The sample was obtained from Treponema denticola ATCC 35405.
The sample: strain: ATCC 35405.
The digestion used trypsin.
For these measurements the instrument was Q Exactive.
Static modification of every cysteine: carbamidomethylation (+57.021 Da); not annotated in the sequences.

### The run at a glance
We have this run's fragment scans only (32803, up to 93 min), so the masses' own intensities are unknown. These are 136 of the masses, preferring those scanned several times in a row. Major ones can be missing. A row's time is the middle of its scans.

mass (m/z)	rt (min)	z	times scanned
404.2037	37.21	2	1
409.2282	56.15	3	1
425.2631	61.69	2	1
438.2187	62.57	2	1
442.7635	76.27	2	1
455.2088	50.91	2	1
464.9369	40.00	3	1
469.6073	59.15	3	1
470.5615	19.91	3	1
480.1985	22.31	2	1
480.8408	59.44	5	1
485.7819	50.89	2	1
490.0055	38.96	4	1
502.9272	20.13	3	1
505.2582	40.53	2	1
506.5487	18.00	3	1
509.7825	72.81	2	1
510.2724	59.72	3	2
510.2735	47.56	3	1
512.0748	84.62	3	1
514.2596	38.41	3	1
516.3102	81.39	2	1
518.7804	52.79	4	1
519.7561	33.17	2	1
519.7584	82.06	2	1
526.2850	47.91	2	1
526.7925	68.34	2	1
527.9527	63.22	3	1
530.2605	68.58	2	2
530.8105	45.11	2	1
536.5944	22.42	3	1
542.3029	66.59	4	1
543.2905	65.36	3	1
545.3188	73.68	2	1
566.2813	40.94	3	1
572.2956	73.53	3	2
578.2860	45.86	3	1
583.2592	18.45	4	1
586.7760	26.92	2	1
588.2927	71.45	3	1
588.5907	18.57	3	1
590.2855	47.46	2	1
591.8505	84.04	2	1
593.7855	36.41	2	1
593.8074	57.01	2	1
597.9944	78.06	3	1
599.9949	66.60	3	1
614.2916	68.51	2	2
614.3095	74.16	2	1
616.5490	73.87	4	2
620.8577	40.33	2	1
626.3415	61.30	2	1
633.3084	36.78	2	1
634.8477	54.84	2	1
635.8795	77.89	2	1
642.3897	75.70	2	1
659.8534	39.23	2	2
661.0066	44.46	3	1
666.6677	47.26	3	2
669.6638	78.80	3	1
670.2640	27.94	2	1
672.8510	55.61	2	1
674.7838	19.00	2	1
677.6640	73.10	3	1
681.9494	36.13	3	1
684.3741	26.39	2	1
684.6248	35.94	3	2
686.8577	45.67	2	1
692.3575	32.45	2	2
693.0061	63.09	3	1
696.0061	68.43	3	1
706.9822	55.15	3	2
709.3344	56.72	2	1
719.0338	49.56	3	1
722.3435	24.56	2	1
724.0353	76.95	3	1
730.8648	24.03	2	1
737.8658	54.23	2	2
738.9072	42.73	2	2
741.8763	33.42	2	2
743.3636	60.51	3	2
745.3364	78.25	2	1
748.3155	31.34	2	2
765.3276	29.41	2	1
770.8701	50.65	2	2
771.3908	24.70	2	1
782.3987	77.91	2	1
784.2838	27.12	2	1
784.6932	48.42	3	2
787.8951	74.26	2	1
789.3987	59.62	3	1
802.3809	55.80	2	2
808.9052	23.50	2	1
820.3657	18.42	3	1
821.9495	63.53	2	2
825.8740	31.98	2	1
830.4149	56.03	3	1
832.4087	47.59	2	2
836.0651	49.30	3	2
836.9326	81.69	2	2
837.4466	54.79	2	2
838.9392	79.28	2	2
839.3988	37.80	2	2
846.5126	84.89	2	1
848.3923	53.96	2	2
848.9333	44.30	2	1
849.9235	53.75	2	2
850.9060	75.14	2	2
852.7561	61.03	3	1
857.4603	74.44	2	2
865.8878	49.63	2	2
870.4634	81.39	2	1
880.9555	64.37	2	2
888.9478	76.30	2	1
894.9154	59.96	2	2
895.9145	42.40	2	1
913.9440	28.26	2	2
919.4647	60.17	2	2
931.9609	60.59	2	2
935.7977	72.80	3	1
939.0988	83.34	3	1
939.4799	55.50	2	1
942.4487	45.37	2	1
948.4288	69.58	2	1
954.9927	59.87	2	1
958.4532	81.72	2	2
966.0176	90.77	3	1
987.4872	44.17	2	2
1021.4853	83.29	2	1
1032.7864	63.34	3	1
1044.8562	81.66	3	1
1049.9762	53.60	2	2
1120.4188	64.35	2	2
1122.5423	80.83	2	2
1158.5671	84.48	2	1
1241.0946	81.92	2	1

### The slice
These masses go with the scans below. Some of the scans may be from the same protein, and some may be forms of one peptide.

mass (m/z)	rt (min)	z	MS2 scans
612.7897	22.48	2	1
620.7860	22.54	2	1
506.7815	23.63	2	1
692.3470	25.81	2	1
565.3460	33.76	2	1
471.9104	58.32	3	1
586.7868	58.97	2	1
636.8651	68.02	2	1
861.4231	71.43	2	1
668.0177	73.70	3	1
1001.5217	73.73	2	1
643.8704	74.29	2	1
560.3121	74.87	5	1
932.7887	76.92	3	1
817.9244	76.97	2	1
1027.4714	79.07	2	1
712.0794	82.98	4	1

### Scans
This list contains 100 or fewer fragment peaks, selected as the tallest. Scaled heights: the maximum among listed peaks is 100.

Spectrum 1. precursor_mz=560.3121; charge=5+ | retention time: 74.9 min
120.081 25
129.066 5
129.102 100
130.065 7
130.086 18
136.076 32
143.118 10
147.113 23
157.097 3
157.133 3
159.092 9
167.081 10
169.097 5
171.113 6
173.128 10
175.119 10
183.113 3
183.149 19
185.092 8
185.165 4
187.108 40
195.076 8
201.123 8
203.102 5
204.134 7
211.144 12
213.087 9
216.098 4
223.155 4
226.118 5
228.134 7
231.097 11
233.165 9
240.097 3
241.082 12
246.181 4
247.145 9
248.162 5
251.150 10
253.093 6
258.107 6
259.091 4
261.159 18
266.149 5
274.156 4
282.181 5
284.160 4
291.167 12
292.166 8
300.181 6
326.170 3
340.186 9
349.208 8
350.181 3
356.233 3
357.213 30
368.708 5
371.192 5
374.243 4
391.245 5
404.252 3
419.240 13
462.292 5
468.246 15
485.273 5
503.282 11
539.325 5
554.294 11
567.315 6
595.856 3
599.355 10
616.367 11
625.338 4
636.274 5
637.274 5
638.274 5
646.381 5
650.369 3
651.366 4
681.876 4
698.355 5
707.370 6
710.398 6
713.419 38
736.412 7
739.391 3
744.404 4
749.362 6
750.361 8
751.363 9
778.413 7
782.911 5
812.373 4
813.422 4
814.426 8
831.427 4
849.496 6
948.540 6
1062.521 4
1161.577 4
Proposed peptides:
#1 KYPAIHPLDSWSKYPSVLPLEQVK picked at isotope +2 - strong
From: V-type ATP synthase alpha chain (atpA, Q73M28)
Fragment matches: {"y1-H2O": 129.102, "y1-NH3": 130.086, "Y immonium": 136.076, "y1": 147.113, "W immonium": 159.092, "y2": 246.181, "int PSV-H2O": 266.149, "b2-H2O": 274.156, "int PAI": 282.181, "int PSV": 284.160, "b2": 292.166, "int PLD": 326.170, "int PLE": 340.186, "y6^2": 357.213, "int LEQ": 371.192, "y3": 374.243, "int PAIH": 419.240, "int PLEQ": 468.246, "y4-H2O": 485.273, "y4": 503.282, "int PLEQV": 567.315, "y5": 616.367, "b12^2": 698.355, "b6": 710.398, "y6": 713.419}

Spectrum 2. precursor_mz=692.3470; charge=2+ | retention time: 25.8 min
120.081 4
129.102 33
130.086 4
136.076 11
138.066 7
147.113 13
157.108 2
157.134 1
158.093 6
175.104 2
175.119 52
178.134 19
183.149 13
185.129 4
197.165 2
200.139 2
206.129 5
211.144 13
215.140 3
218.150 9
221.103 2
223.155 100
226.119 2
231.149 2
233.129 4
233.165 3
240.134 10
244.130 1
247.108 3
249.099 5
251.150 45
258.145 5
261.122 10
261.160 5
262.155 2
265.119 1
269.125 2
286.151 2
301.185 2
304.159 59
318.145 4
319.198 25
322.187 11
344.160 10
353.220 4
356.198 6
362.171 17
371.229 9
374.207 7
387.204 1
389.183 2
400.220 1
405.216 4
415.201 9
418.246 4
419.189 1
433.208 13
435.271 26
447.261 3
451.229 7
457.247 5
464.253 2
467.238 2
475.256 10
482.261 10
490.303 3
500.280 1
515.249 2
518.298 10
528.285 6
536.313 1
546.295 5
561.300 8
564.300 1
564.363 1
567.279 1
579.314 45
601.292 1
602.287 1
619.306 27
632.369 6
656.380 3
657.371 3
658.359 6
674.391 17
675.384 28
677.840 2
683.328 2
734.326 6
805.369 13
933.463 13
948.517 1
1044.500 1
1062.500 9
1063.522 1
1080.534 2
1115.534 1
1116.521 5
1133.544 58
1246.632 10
Proposed peptides:
#1 HIAEKADSLDER - very strong
From: V-type ATP synthase alpha chain (atpA, Q73M28)
Fragment matches: {"y1-H2O": 157.108, "int IA-CO": 157.134, "y1-NH3": 158.093, "y1": 175.119, "int IA": 185.129, "int KA": 200.139, "a2": 223.155, "int EK-H2O": 240.134, "b2": 251.150, "int EK": 258.145, "y2-H2O": 286.151, "y2": 304.159, "b3": 322.187, "int AEKA": 400.220, "y3": 419.189, "b4": 451.229, "y8^2": 467.238, "y4-NH3": 515.249, "y10^2": 567.279, "y5-H2O": 601.292, "y5-NH3": 602.287, "y5": 619.306, "y6": 734.326, "y7": 805.369, "y8": 933.463, "y9-H2O": 1044.500, "y9": 1062.500, "b10": 1080.534, "y10-H2O": 1115.534, "y10-NH3": 1116.521, "y10": 1133.544, "y11": 1246.632}

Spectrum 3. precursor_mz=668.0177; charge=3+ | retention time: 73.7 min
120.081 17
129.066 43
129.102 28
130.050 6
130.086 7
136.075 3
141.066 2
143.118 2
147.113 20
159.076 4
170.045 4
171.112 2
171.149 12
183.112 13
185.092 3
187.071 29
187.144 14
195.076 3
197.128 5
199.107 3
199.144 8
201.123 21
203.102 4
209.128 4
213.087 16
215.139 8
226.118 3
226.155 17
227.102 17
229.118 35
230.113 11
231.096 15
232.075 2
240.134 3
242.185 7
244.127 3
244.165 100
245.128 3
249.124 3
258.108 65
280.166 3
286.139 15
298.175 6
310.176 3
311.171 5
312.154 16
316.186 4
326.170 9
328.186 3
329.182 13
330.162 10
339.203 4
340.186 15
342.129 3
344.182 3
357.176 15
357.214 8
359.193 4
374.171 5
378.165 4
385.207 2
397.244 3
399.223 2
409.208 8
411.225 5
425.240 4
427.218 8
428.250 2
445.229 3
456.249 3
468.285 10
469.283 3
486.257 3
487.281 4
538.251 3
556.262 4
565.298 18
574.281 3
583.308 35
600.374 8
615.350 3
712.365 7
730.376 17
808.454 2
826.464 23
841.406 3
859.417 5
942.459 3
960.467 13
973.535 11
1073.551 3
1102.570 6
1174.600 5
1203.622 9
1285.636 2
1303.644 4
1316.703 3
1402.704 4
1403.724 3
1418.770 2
Proposed peptides:
#1 AGEVVETLTEFPELKDPK - very strong
From: V-type ATP synthase alpha chain (atpA, Q73M28)
Fragment matches: {"F immonium": 120.081, "b2": 129.066, "y1-H2O": 129.102, "y1-NH3": 130.086, "y1": 147.113, "y2-H2O": 226.155, "a3": 230.113, "y2": 244.165, "b3": 258.108, "int GEV": 286.139, "int TLT-H2O": 298.175, "int EVV-H2O": 310.176, "int TLT": 316.186, "int ETL-H2O": 326.170, "int EVV": 328.186, "a4": 329.182, "int PEL": 340.186, "int ETL": 344.182, "b4": 357.176, "int LKD": 357.214, "y3": 359.193, "int EFP": 374.171, "int TEF": 378.165, "int GEVV": 385.207, "a5": 428.250, "int ETLT": 445.229, "b5": 456.249, "int ELKD": 486.257, "int PELKD": 583.308, "y5": 600.374, "y7-H2O": 808.454, "y7": 826.464, "y8": 973.535, "y9": 1102.570, "y10": 1203.622, "y11": 1316.703}

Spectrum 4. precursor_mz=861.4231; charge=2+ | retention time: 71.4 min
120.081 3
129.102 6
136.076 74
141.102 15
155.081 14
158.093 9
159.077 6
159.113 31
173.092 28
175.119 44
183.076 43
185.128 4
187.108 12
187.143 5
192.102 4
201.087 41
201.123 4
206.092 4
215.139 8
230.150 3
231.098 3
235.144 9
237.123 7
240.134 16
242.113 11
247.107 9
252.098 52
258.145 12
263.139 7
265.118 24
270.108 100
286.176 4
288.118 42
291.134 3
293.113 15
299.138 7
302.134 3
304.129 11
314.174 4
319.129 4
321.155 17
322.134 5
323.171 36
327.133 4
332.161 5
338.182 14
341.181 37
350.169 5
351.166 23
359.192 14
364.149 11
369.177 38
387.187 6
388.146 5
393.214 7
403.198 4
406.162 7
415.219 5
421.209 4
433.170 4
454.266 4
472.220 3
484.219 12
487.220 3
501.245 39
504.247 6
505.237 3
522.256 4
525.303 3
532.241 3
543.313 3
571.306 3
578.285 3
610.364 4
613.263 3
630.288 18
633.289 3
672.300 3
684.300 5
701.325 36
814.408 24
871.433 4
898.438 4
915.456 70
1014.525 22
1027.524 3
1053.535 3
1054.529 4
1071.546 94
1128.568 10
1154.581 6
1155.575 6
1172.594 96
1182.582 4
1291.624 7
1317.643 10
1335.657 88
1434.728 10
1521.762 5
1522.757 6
Proposed peptides:
#1 EASVYTGVTLAEYYR - very strong
From: V-type ATP synthase alpha chain (atpA, Q73M28)
Fragment matches: {"Y immonium": 136.076, "y1-NH3": 158.093, "int AS": 159.077, "int SV-CO": 159.113, "a2": 173.092, "y1": 175.119, "b2-H2O": 183.076, "int LA": 185.128, "int SV": 187.108, "int TL-CO": 187.143, "b2": 201.087, "int VT": 201.123, "int TL": 215.139, "int VY-CO": 235.144, "int YT-CO": 237.123, "int ASV-H2O": 240.134, "int YT-H2O": 247.107, "int ASV": 258.145, "int VY": 263.139, "int YT": 265.118, "b3-H2O": 270.108, "int TLA": 286.176, "b3": 288.118, "int EY": 293.113, "int YY-CO": 299.138, "y2-NH3": 321.155, "int YY": 327.133, "int SVY-H2O": 332.161, "y2": 338.182, "int SVY": 350.169, "a4": 359.192, "int AEY": 364.149, "b4-H2O": 369.177, "b4": 387.187, "int TLAE": 415.219, "int ASVY": 421.209, "y3-NH3": 484.219, "y3": 501.245, "b5-H2O": 532.241, "y10-NH3^2": 578.285, "y4-NH3": 613.263, "y4": 630.288, "b6-H2O": 633.289, "y5-NH3": 684.300, "y5": 701.325, "y6": 814.408, "y7-NH3": 898.438, "y7": 915.456, "y8": 1014.525, "y9-H2O": 1053.535, "y9-NH3": 1054.529, "y9": 1071.546, "y10-H2O": 1154.581, "y10-NH3": 1155.575, "y10": 1172.594, "y11-H2O": 1317.643, "y11": 1335.657, "y12": 1434.728, "y13": 1521.762, "y13 M+1": 1522.757}

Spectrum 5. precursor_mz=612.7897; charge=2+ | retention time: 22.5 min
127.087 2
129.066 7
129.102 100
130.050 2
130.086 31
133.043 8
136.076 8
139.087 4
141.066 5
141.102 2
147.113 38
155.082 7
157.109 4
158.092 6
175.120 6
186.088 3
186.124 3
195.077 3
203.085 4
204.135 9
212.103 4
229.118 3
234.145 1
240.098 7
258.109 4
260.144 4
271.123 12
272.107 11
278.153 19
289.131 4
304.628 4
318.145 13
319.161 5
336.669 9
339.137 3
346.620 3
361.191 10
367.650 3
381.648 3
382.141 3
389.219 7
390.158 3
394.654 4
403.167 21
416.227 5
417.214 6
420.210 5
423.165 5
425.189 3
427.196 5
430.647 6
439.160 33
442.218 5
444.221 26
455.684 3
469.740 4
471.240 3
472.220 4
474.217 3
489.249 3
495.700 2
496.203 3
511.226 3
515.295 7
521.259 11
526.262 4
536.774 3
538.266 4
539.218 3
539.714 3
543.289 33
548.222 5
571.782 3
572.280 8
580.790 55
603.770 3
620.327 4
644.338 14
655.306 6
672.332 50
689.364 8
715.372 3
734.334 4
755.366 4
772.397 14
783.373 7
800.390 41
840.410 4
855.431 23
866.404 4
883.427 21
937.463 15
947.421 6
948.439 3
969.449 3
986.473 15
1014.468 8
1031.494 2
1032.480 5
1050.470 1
Proposed peptides:
#1 RGTEVEQM[Oxidation]MK - very strong
From: V-type ATP synthase alpha chain (atpA, Q73M28)
Fragment matches: {"y1-H2O": 129.102, "y1-NH3": 130.086, "y1": 147.113, "y2-H2O": 260.144, "y2": 278.153, "b6^2": 336.669, "y3-CH4SO": 361.191, "a4": 416.227, "y3": 425.189, "b4-NH3": 427.196, "b4": 444.221, "b8^2": 474.217, "y4-CH4SO": 489.249, "a5": 515.295, "b5-NH3": 526.262, "b5": 543.289, "prec-CH4SO^2": 580.790, "a6": 644.338, "b6-NH3": 655.306, "b6": 672.332, "a7": 772.397, "b7": 800.390, "b8-CH4SO": 883.427, "b8": 947.421, "b9-CH4SO": 1014.468, "y9-H2O": 1050.470}

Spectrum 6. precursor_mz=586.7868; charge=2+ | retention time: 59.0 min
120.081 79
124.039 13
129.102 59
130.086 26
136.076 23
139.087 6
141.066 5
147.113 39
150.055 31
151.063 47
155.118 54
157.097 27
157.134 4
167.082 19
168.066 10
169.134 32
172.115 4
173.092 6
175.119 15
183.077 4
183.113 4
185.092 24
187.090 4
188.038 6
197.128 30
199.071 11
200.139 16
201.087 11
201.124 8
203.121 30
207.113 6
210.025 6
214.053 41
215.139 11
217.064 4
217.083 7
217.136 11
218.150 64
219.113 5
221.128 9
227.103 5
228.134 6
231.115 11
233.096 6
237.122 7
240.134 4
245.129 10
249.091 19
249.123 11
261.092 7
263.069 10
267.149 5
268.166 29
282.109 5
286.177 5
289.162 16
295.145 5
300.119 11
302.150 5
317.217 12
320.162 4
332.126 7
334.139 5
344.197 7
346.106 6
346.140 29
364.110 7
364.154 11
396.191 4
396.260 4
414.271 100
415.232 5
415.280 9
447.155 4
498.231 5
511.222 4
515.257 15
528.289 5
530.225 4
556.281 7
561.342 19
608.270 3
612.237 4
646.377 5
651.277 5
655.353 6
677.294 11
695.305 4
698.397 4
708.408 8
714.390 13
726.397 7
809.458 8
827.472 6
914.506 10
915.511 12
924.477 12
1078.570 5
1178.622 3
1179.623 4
Proposed peptides:
#1 TM[Oxidation]DTFFPVAK - very strong
From: V-type ATP synthase alpha chain (atpA, Q73M28)
Fragment matches: {"F immonium": 120.081, "y1-H2O": 129.102, "y1-NH3": 130.086, "y1": 147.113, "b2-CH4SO": 185.092, "y2-H2O": 200.139, "y2-NH3": 201.124, "y2": 218.150, "b2": 249.091, "int PVA": 268.166, "b3-CH4SO": 300.119, "y3": 317.217, "int FPV": 344.197, "b3-H2O": 346.106, "int TFF": 396.191, "y4-H2O": 396.260, "y4": 414.271, "int FPVA": 415.232, "b4-H2O": 447.155, "int DTFF": 511.222, "y5": 561.342, "b5": 612.237, "b6-CH4SO": 695.305, "y6": 708.408, "y7": 809.458, "y8": 924.477}
Looks chimeric with: VMEAFTYSLKAPENR [z=3] - y1 175.119, b2 231.115, y2 289.162, y4 515.257, y6 714.390, y7 827.472, y8 914.506, y10 1178.622

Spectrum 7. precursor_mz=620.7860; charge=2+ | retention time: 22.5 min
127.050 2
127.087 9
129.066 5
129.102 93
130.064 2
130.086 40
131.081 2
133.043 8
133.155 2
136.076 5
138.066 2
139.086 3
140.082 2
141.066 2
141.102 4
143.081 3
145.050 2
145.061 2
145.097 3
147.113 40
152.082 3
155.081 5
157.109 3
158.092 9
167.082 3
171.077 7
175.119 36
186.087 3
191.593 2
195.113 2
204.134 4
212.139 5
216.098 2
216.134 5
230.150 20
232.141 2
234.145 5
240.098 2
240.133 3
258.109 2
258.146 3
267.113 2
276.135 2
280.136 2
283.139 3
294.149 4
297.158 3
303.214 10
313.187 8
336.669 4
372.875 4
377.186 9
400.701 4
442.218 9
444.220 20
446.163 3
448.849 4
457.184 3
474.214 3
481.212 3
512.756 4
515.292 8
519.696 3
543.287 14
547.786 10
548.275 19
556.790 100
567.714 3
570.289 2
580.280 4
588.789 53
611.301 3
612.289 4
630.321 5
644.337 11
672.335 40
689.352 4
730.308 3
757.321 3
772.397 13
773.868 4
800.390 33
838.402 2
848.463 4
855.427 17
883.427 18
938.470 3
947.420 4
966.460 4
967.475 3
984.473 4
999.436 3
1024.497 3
Compared with scan 5, this peptide measures about 15.99 Da heavier. Shared peaks include scan 5's b4, b5, b6, b6^2, b7, b8, b8^2 and y1. Shifted by that mass: that scan's y2 to 294.149.
Proposed peptides:
#1 RGTEVEQM[Oxidation]M[Oxidation]K - very strong
From: V-type ATP synthase alpha chain (atpA, Q73M28)
Fragment matches: {"y1-H2O": 129.102, "y1-NH3": 130.086, "y1": 147.113, "y2-CH4SO": 230.150, "y2-H2O": 276.135, "y2": 294.149, "b6^2": 336.669, "y3-CH4SO": 377.186, "b7^2": 400.701, "b4": 444.220, "b8^2": 474.214, "a5": 515.292, "b5": 543.287, "prec-CH4SO^2": 588.789, "a6": 644.337, "b6": 672.335, "a7": 772.397, "b7": 800.390, "b8-CH4SO": 883.427, "b8": 947.420}

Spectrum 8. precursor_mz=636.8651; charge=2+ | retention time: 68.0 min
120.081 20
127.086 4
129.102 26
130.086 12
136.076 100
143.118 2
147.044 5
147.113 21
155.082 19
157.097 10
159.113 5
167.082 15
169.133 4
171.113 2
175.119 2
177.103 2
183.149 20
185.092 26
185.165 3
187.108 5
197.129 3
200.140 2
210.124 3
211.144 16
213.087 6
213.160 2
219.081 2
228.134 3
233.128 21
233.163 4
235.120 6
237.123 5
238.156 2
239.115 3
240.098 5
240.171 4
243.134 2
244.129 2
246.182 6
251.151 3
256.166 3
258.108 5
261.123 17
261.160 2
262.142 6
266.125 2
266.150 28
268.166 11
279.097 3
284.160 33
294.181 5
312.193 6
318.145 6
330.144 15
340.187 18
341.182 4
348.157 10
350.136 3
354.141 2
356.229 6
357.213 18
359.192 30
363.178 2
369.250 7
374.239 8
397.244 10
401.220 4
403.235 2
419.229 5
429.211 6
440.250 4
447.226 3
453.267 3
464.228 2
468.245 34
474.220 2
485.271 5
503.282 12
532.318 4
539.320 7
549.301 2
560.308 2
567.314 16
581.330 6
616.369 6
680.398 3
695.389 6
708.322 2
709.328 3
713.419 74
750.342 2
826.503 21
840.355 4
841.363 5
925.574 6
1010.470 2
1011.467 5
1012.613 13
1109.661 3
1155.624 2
Proposed peptides:
#1 YPSVLPLEQVK - very strong
From: V-type ATP synthase alpha chain (atpA, Q73M28)
Fragment matches: {"y1-H2O": 129.102, "y1-NH3": 130.086, "Y immonium": 136.076, "y1": 147.113, "int PS-CO": 157.097, "int SV-CO": 159.113, "int PS-H2O": 167.082, "int LP-CO": 183.149, "int PS": 185.092, "int VL-CO": 185.165, "int SV": 187.108, "int QV-CO": 200.140, "int LP": 211.144, "int VL": 213.160, "int QV": 228.134, "a2": 233.128, "int EQ-H2O": 240.098, "int LE": 243.134, "y2": 246.182, "int EQ": 258.108, "b2": 261.123, "int PSV-H2O": 266.150, "int PSV": 284.160, "b3-H2O": 330.144, "int PLE": 340.187, "b3": 348.157, "y3-H2O": 356.229, "y6^2": 357.213, "y3": 374.239, "int PSVL": 397.244, "a4": 419.229, "b4-H2O": 429.211, "b4": 447.226, "int LPLE": 453.267, "int PLEQ": 468.245, "y4-H2O": 485.271, "y4": 503.282, "b5": 560.308, "int PLEQV": 567.314, "y5": 616.369, "y6": 713.419, "y7": 826.503, "y8": 925.574, "y9": 1012.613, "y10": 1109.661}
Looks chimeric with: YPGIMSFDPDK [z=2] - y2 262.142, b3 318.145, y3 359.192, y4 474.220, y6 708.322

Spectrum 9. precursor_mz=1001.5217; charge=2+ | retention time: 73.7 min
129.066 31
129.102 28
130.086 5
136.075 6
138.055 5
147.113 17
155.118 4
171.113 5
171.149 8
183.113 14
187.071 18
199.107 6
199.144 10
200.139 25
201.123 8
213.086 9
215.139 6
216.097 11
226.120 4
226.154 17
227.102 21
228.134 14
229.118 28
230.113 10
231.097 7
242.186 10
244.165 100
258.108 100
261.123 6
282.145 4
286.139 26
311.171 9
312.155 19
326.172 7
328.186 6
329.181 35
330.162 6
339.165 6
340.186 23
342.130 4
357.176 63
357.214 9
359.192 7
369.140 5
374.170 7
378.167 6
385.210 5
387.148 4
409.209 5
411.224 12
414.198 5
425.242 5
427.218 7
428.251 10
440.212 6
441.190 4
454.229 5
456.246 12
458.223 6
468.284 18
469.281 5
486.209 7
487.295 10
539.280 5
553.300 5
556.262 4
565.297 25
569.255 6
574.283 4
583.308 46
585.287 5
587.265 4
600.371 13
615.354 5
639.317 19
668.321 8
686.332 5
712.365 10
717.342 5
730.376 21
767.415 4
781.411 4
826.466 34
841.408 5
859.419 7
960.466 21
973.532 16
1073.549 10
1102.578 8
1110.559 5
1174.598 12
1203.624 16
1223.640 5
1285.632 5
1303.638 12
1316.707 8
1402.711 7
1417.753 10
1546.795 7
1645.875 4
The same neutral mass as scan 3, at another charge and at about the same time. Shared peaks include scan 3's y2, y3, y5, y7, y8, y9, y10 and y11.
Proposed peptides:
#1 AGEVVETLTEFPELKDPK - very strong
From: V-type ATP synthase alpha chain (atpA, Q73M28)
Fragment matches: {"b2": 129.066, "y1-H2O": 129.102, "y1-NH3": 130.086, "y1": 147.113, "y2-H2O": 226.154, "a3": 230.113, "y2": 244.165, "b3": 258.108, "int GEV": 286.139, "int EVV": 328.186, "a4": 329.181, "b4-H2O": 339.165, "int PEL": 340.186, "b4": 357.176, "int LKD": 357.214, "y3": 359.192, "int EFP": 374.170, "int TEF": 378.167, "int GEVV": 385.210, "a5": 428.251, "b5": 456.246, "int PELK": 468.284, "int PELKD": 583.308, "b6": 585.287, "y5": 600.371, "b7-H2O": 668.321, "b7": 686.332, "b8-H2O": 781.411, "y7": 826.466, "y8": 973.532, "y9": 1102.578, "y10": 1203.624, "y11": 1316.707, "y12": 1417.753, "y13": 1546.795, "y14": 1645.875}

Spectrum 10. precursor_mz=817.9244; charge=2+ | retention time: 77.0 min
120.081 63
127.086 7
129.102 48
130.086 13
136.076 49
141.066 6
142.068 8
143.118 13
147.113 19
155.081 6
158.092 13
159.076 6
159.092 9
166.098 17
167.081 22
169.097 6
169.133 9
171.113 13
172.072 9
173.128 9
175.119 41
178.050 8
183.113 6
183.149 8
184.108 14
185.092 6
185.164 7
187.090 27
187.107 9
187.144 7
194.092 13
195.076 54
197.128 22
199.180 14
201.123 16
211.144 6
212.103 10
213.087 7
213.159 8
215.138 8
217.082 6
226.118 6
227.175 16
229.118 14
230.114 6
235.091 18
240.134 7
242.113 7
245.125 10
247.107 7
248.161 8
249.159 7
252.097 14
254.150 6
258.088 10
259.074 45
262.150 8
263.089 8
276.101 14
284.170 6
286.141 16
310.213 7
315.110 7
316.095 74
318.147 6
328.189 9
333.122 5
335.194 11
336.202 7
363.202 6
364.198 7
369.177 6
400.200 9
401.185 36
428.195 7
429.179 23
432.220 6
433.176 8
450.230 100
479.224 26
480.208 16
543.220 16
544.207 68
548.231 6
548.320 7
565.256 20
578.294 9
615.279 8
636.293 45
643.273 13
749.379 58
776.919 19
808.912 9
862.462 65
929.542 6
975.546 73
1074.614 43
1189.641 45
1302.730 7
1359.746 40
Proposed peptides:
#1 QM[Oxidation]GLDVLLLADSTSR - very strong
From: V-type ATP synthase alpha chain (atpA, Q73M28)
Fragment matches: {"int GL-CO": 143.118, "y1-NH3": 158.092, "int GL": 171.113, "y1": 175.119, "int VL-CO": 185.164, "int LL-CO": 199.180, "int LD-CO": 201.123, "b2-CH4SO": 212.103, "int VL": 213.159, "int LL": 227.175, "int LD": 229.118, "y2-NH3": 245.125, "b2-H2O": 258.088, "b2-NH3": 259.074, "y2": 262.150, "b2": 276.101, "int GLD": 286.141, "b3-H2O": 315.110, "b3-NH3": 316.095, "int M[Oxidation]GL": 318.147, "int LDV": 328.189, "b3": 333.122, "y3": 363.202, "b4-H2O": 428.195, "b4-NH3": 429.179, "y4-H2O": 432.220, "int M[Oxidation]GLD": 433.176, "y4": 450.230, "b5-H2O": 543.220, "b5-NH3": 544.207, "y5-NH3": 548.231, "y5": 565.256, "y6": 636.293, "b6-NH3": 643.273, "y7": 749.379, "prec-H2O^2": 808.912, "y8": 862.462, "y9": 975.546, "y10": 1074.614, "y11": 1189.641, "y12": 1302.730, "y13": 1359.746}

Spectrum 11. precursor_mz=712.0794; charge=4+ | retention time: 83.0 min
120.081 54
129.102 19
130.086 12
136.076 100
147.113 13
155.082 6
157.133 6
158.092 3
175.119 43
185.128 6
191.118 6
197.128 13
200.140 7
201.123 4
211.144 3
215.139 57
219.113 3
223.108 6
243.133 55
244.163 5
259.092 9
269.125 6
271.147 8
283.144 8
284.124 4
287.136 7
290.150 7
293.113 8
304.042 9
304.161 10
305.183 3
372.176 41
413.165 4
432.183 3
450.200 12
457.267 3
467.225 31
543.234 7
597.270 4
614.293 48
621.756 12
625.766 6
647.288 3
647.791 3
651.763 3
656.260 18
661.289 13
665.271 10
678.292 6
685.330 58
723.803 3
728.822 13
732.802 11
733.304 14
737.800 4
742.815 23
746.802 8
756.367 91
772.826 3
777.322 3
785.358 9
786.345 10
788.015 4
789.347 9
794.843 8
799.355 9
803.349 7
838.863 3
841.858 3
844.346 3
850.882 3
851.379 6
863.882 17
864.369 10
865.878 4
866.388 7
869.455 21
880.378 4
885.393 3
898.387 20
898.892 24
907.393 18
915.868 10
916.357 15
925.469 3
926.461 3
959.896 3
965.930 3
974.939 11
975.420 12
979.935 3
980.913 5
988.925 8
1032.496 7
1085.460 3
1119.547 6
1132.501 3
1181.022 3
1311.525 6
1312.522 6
Proposed peptides: not identified

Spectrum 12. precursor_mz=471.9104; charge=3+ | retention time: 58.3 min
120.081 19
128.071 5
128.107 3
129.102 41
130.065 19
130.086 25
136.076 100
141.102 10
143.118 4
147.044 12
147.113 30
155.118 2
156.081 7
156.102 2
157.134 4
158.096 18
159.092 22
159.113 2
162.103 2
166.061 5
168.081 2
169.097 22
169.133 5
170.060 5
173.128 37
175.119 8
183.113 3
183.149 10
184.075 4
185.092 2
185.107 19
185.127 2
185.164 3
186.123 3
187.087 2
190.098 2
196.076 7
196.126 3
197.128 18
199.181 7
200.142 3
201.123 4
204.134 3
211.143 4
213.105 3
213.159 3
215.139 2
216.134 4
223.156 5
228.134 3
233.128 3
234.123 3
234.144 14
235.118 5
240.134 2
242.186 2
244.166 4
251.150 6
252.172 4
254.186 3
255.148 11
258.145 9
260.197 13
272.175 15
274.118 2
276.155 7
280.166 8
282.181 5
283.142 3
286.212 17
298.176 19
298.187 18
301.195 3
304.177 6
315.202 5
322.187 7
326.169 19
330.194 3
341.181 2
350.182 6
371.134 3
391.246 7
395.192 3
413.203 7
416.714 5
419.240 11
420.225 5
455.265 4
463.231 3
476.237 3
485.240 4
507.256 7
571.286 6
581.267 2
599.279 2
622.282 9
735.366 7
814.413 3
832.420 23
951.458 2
Proposed peptides:
#1 YPAIHPLDSWSK - very strong
From: V-type ATP synthase alpha chain (atpA, Q73M28)
Fragment matches: {"y1-H2O": 129.102, "y1-NH3": 130.086, "Y immonium": 136.076, "y1": 147.113, "W immonium": 159.092, "y2-H2O": 216.134, "a2": 233.128, "y2": 234.144, "int PAI": 282.181, "int AIH": 322.187, "int PLD": 326.169, "int PLDS": 413.203, "y7^2": 416.714, "int PAIH": 419.240, "y3": 420.225, "int HPLD": 463.231, "y8-H2O^2": 476.237, "y8^2": 485.240, "y4": 507.256, "int PLDSW": 599.279, "y5": 622.282, "y6": 735.366, "y7-H2O": 814.413, "y7": 832.420}

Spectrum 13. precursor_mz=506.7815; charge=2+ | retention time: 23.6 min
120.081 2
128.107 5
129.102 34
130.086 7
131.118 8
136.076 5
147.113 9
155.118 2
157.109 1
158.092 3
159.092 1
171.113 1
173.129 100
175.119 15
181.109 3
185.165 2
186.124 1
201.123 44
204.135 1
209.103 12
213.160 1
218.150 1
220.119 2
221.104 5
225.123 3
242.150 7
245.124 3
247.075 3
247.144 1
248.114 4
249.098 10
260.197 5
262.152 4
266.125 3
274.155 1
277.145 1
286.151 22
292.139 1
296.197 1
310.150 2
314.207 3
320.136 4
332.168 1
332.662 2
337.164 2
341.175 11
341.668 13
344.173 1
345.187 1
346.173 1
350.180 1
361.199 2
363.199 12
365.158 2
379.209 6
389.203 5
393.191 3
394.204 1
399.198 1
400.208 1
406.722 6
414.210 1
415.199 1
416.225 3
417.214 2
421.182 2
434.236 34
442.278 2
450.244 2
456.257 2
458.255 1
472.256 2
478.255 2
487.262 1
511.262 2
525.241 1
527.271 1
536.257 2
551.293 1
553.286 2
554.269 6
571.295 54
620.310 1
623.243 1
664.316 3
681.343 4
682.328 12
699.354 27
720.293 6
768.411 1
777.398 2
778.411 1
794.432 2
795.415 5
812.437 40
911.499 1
Proposed peptides:
#1 TVLQHATSR - very strong
From: V-type ATP synthase alpha chain (atpA, Q73M28)
Fragment matches: {"y1-H2O": 157.109, "y1-NH3": 158.092, "a2": 173.129, "y1": 175.119, "int HA-CO": 181.109, "int VL-CO": 185.165, "b2": 201.123, "int HA": 209.103, "int VL": 213.160, "int LQ": 242.150, "y2-NH3": 245.124, "y2": 262.152, "int QH": 266.125, "y5-H2O^2": 277.145, "y5^2": 286.151, "int HAT-H2O": 292.139, "b3-H2O": 296.197, "int HAT": 310.150, "b3": 314.207, "int QHA": 337.164, "y6-H2O^2": 341.175, "y6-NH3^2": 341.668, "y3-H2O": 345.187, "y3-NH3": 346.173, "y6^2": 350.180, "y3": 363.199, "int LQH": 379.209, "y7^2": 406.722, "y4-H2O": 416.225, "y4-NH3": 417.214, "y4": 434.236, "int LQHA": 450.244, "y8^2": 456.257, "y5-H2O": 553.286, "y5-NH3": 554.269, "y5": 571.295, "y6-H2O": 681.343, "y6-NH3": 682.328, "y6": 699.354, "y7-H2O": 794.432, "y7-NH3": 795.415, "y7": 812.437, "y8": 911.499}

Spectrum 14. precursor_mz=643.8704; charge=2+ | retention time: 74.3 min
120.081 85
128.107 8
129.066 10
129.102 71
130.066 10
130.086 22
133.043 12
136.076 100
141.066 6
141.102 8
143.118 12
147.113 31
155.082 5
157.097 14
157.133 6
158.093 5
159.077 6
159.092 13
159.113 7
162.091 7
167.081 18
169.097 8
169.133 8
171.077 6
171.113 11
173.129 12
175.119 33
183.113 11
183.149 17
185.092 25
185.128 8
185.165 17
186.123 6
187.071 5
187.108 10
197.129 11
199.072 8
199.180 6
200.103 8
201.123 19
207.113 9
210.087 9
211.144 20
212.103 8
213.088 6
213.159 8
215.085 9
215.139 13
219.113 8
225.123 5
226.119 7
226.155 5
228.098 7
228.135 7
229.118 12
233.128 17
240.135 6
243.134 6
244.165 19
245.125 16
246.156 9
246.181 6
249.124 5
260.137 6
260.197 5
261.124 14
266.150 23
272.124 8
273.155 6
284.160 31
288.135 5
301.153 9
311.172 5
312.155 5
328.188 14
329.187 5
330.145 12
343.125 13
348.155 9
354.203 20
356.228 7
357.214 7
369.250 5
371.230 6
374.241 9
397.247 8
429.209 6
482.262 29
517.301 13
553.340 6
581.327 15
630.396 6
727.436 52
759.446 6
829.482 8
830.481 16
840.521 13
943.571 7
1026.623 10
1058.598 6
Relative to scan 8, this peptide measures about 14.01 Da heavier. The peaks in common include that scan's b2, b3, y1, y2 and y3. Shifted by that mass: that scan's y4 to 517.301, y6 to 727.436, y7 to 840.521, y9 to 1026.623.
Proposed peptides:
#1 YPSVLPLE[Methyl]QVK - strong
From: V-type ATP synthase alpha chain (atpA, Q73M28)
Fragment matches: {"y1-H2O": 129.102, "y1-NH3": 130.086, "Y immonium": 136.076, "y1": 147.113, "a2": 233.128, "y2": 246.181, "b2": 261.124, "int PSV-H2O": 266.150, "int PSV": 284.160, "b3-H2O": 330.145, "b3": 348.155, "int PLE[Methyl]": 354.203, "y3-H2O": 356.228, "y3-NH3": 357.214, "y3": 374.241, "int PSVL": 397.247, "b4-H2O": 429.209, "int PLE[Methyl]Q": 482.262, "y4": 517.301, "y10-H2O^2": 553.340, "int PLE[Methyl]QV": 581.327, "y6": 727.436, "y7": 840.521, "y9": 1026.623}

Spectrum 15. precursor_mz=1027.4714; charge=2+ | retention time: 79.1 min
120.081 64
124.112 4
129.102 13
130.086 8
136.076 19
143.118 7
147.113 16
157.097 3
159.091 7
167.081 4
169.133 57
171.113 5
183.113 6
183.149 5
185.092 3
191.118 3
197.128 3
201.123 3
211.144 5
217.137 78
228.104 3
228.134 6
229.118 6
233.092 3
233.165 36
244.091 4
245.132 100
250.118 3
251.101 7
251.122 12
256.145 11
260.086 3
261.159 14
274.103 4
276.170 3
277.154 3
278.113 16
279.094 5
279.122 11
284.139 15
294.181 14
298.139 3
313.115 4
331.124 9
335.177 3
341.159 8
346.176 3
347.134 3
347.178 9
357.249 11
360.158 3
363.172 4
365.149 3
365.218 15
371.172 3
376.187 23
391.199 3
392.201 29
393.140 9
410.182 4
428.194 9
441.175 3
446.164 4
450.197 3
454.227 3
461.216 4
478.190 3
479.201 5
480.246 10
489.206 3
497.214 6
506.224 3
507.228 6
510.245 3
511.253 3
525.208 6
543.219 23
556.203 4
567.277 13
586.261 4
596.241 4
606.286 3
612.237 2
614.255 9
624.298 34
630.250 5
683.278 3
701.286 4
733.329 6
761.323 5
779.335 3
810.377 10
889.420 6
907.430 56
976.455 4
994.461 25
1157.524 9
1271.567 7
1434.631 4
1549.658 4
Proposed peptides:
#1 LMFIDYNYSPWGSDAFK - very strong
From: V-type ATP synthase alpha chain (atpA, Q73M28)
Fragment matches: {"F immonium": 120.081, "y1-H2O": 129.102, "y1-NH3": 130.086, "Y immonium": 136.076, "y1": 147.113, "int SP-CO": 157.097, "W immonium": 159.091, "int SP-H2O": 167.081, "int SP": 185.092, "int ID-CO": 201.123, "a2": 217.137, "int ID": 229.118, "int YS-H2O": 233.092, "int FI-CO": 233.165, "b2": 245.132, "int YN-CO": 250.118, "int YS": 251.101, "int PW-CO": 256.145, "int GSD": 260.086, "int FI": 261.159, "int SDA": 274.103, "y2-H2O": 276.170, "y2-NH3": 277.154, "int YN": 278.113, "int PW": 284.139, "y2": 294.181, "int GSDA": 331.124, "int PWG": 341.159, "y3": 365.218, "int SPW": 371.172, "int FID": 376.187, "b3": 392.201, "int DYN": 393.140, "int SPWG": 428.194, "int YNY": 441.175, "int WGSD": 446.164, "y4": 480.246, "int IDYN": 506.224, "int MFID": 507.228, "int PWGSD": 543.219, "int DYNY": 556.203, "y5": 567.277, "y6-H2O": 606.286, "int PWGSDA": 614.255, "y6": 624.298, "y7": 810.377, "y8-H2O": 889.420, "y8": 907.430, "y9-H2O": 976.455, "y9": 994.461, "y10": 1157.524, "y11": 1271.567, "y12": 1434.631, "y13": 1549.658}

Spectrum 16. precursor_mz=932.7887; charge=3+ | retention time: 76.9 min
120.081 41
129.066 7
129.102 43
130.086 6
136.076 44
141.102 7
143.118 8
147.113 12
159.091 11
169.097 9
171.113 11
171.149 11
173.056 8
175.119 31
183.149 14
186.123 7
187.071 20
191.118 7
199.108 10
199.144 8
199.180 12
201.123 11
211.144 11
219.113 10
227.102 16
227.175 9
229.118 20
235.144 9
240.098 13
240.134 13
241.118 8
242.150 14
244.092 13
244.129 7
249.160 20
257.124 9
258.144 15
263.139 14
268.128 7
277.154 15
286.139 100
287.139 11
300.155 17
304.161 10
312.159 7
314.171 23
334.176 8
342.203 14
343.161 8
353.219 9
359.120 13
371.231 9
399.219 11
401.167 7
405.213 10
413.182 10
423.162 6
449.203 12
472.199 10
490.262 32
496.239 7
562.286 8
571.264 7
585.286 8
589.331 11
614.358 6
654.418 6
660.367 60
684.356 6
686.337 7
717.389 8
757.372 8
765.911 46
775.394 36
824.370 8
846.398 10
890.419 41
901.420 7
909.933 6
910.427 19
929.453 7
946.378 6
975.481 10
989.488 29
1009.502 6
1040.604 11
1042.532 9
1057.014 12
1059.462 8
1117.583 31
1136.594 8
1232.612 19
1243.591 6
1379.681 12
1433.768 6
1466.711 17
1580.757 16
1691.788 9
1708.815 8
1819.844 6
Proposed peptides:
#1 GDLLDAVYLQQNSFDKVDDAVSVER - strong
From: V-type ATP synthase alpha chain (atpA, Q73M28)
Fragment matches: {"F immonium": 120.081, "Y immonium": 136.076, "int AV-CO": 143.118, "int AV": 171.113, "b2": 173.056, "y1": 175.119, "int DA": 187.071, "int LL-CO": 199.180, "int DL-CO": 201.123, "int LL": 227.175, "int DL": 229.118, "int VY-CO": 235.144, "int LQ": 242.150, "int DK": 244.129, "int YL-CO": 249.160, "int QQ": 257.124, "a3": 258.144, "int VY": 263.139, "b3-H2O": 268.128, "int YL": 277.154, "b3": 286.139, "int LDA": 300.155, "y2": 304.161, "int AVY": 334.176, "int DLL": 342.203, "a4": 371.231, "b4": 399.219, "int VDDA": 401.167, "int YLQ": 405.213, "int DAVY": 449.203, "y4": 490.262, "b5-H2O": 496.239, "b6": 585.286, "y5": 589.331, "y6": 660.367, "b7": 684.356, "y7": 775.394, "y15-NH3^2": 846.398, "y8": 890.419, "y16-H2O^2": 909.933, "y16-NH3^2": 910.427, "y17^2": 975.481, "y9": 989.488, "y18^2": 1057.014, "y10": 1117.583, "y11": 1232.612, "y12": 1379.681, "y13": 1466.711, "y14": 1580.757, "y15-NH3": 1691.788, "y15": 1708.815, "y16-NH3": 1819.844}

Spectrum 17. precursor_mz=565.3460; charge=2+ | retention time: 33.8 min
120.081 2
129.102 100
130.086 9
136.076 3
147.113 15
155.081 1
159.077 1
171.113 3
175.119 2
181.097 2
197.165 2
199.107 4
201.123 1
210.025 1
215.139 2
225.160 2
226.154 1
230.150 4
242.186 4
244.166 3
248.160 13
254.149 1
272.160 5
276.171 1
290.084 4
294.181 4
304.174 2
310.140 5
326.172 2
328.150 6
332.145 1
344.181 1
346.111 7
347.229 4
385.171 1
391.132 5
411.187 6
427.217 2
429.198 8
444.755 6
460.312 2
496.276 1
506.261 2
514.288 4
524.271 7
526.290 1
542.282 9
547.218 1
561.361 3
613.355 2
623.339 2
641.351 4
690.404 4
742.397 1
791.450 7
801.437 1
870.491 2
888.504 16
Proposed peptides:
#1 LKPTETLVTK - very strong
From: V-type ATP synthase alpha chain (atpA, Q73M28)
Fragment matches: {"y1-H2O": 129.102, "y1-NH3": 130.086, "y1": 147.113, "b2-NH3": 225.160, "y2-H2O": 230.150, "b2": 242.186, "y2": 248.160, "int PTE-H2O": 310.140, "int ETL-H2O": 326.172, "int PTE": 328.150, "int TET": 332.145, "int ETL": 344.181, "y3": 347.229, "int PTET": 429.198, "y8^2": 444.755, "y4": 460.312, "int PTETL": 542.282, "y5": 561.361, "int PTETLV": 641.351, "y6": 690.404, "y7": 791.450, "y8-H2O": 870.491, "y8": 888.504}

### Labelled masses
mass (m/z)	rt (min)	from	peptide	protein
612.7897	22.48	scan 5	RGTEVEQM[Oxidation]MK	atpA
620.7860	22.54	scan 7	RGTEVEQM[Oxidation]M[Oxidation]K	atpA
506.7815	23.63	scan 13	TVLQHATSR	atpA
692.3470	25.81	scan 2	HIAEKADSLDER	atpA
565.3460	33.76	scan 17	LKPTETLVTK	atpA
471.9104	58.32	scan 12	YPAIHPLDSWSK	atpA
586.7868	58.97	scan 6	TM[Oxidation]DTFFPVAK	atpA
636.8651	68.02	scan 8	YPSVLPLEQVK	atpA
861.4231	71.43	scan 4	EASVYTGVTLAEYYR	atpA
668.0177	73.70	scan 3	AGEVVETLTEFPELKDPK	atpA
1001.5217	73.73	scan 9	AGEVVETLTEFPELKDPK	atpA
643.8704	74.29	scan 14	YPSVLPLE[Methyl]QVK	atpA
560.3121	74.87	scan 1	KYPAIHPLDSWSKYPSVLPLEQVK picked at isotope +2	atpA
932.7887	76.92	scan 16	GDLLDAVYLQQNSFDKVDDAVSVER	atpA
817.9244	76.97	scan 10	QM[Oxidation]GLDVLLLADSTSR	atpA
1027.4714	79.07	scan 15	LMFIDYNYSPWGSDAFK	atpA
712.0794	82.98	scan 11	unassigned	-

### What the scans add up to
- Scans 1, 2, 3, 4, 5, 6, 7, 8, 9, 10, 12, 13, 14, 15, 16 and 17: 13 peptides of V-type ATP synthase alpha chain (atpA, Q73M28). These scans cover residues 210-219, 222-231, 246-254, 270-287, 311-340, 429-452, 460-469, 487-511, 544-560 and 569-580 of its 589 residues.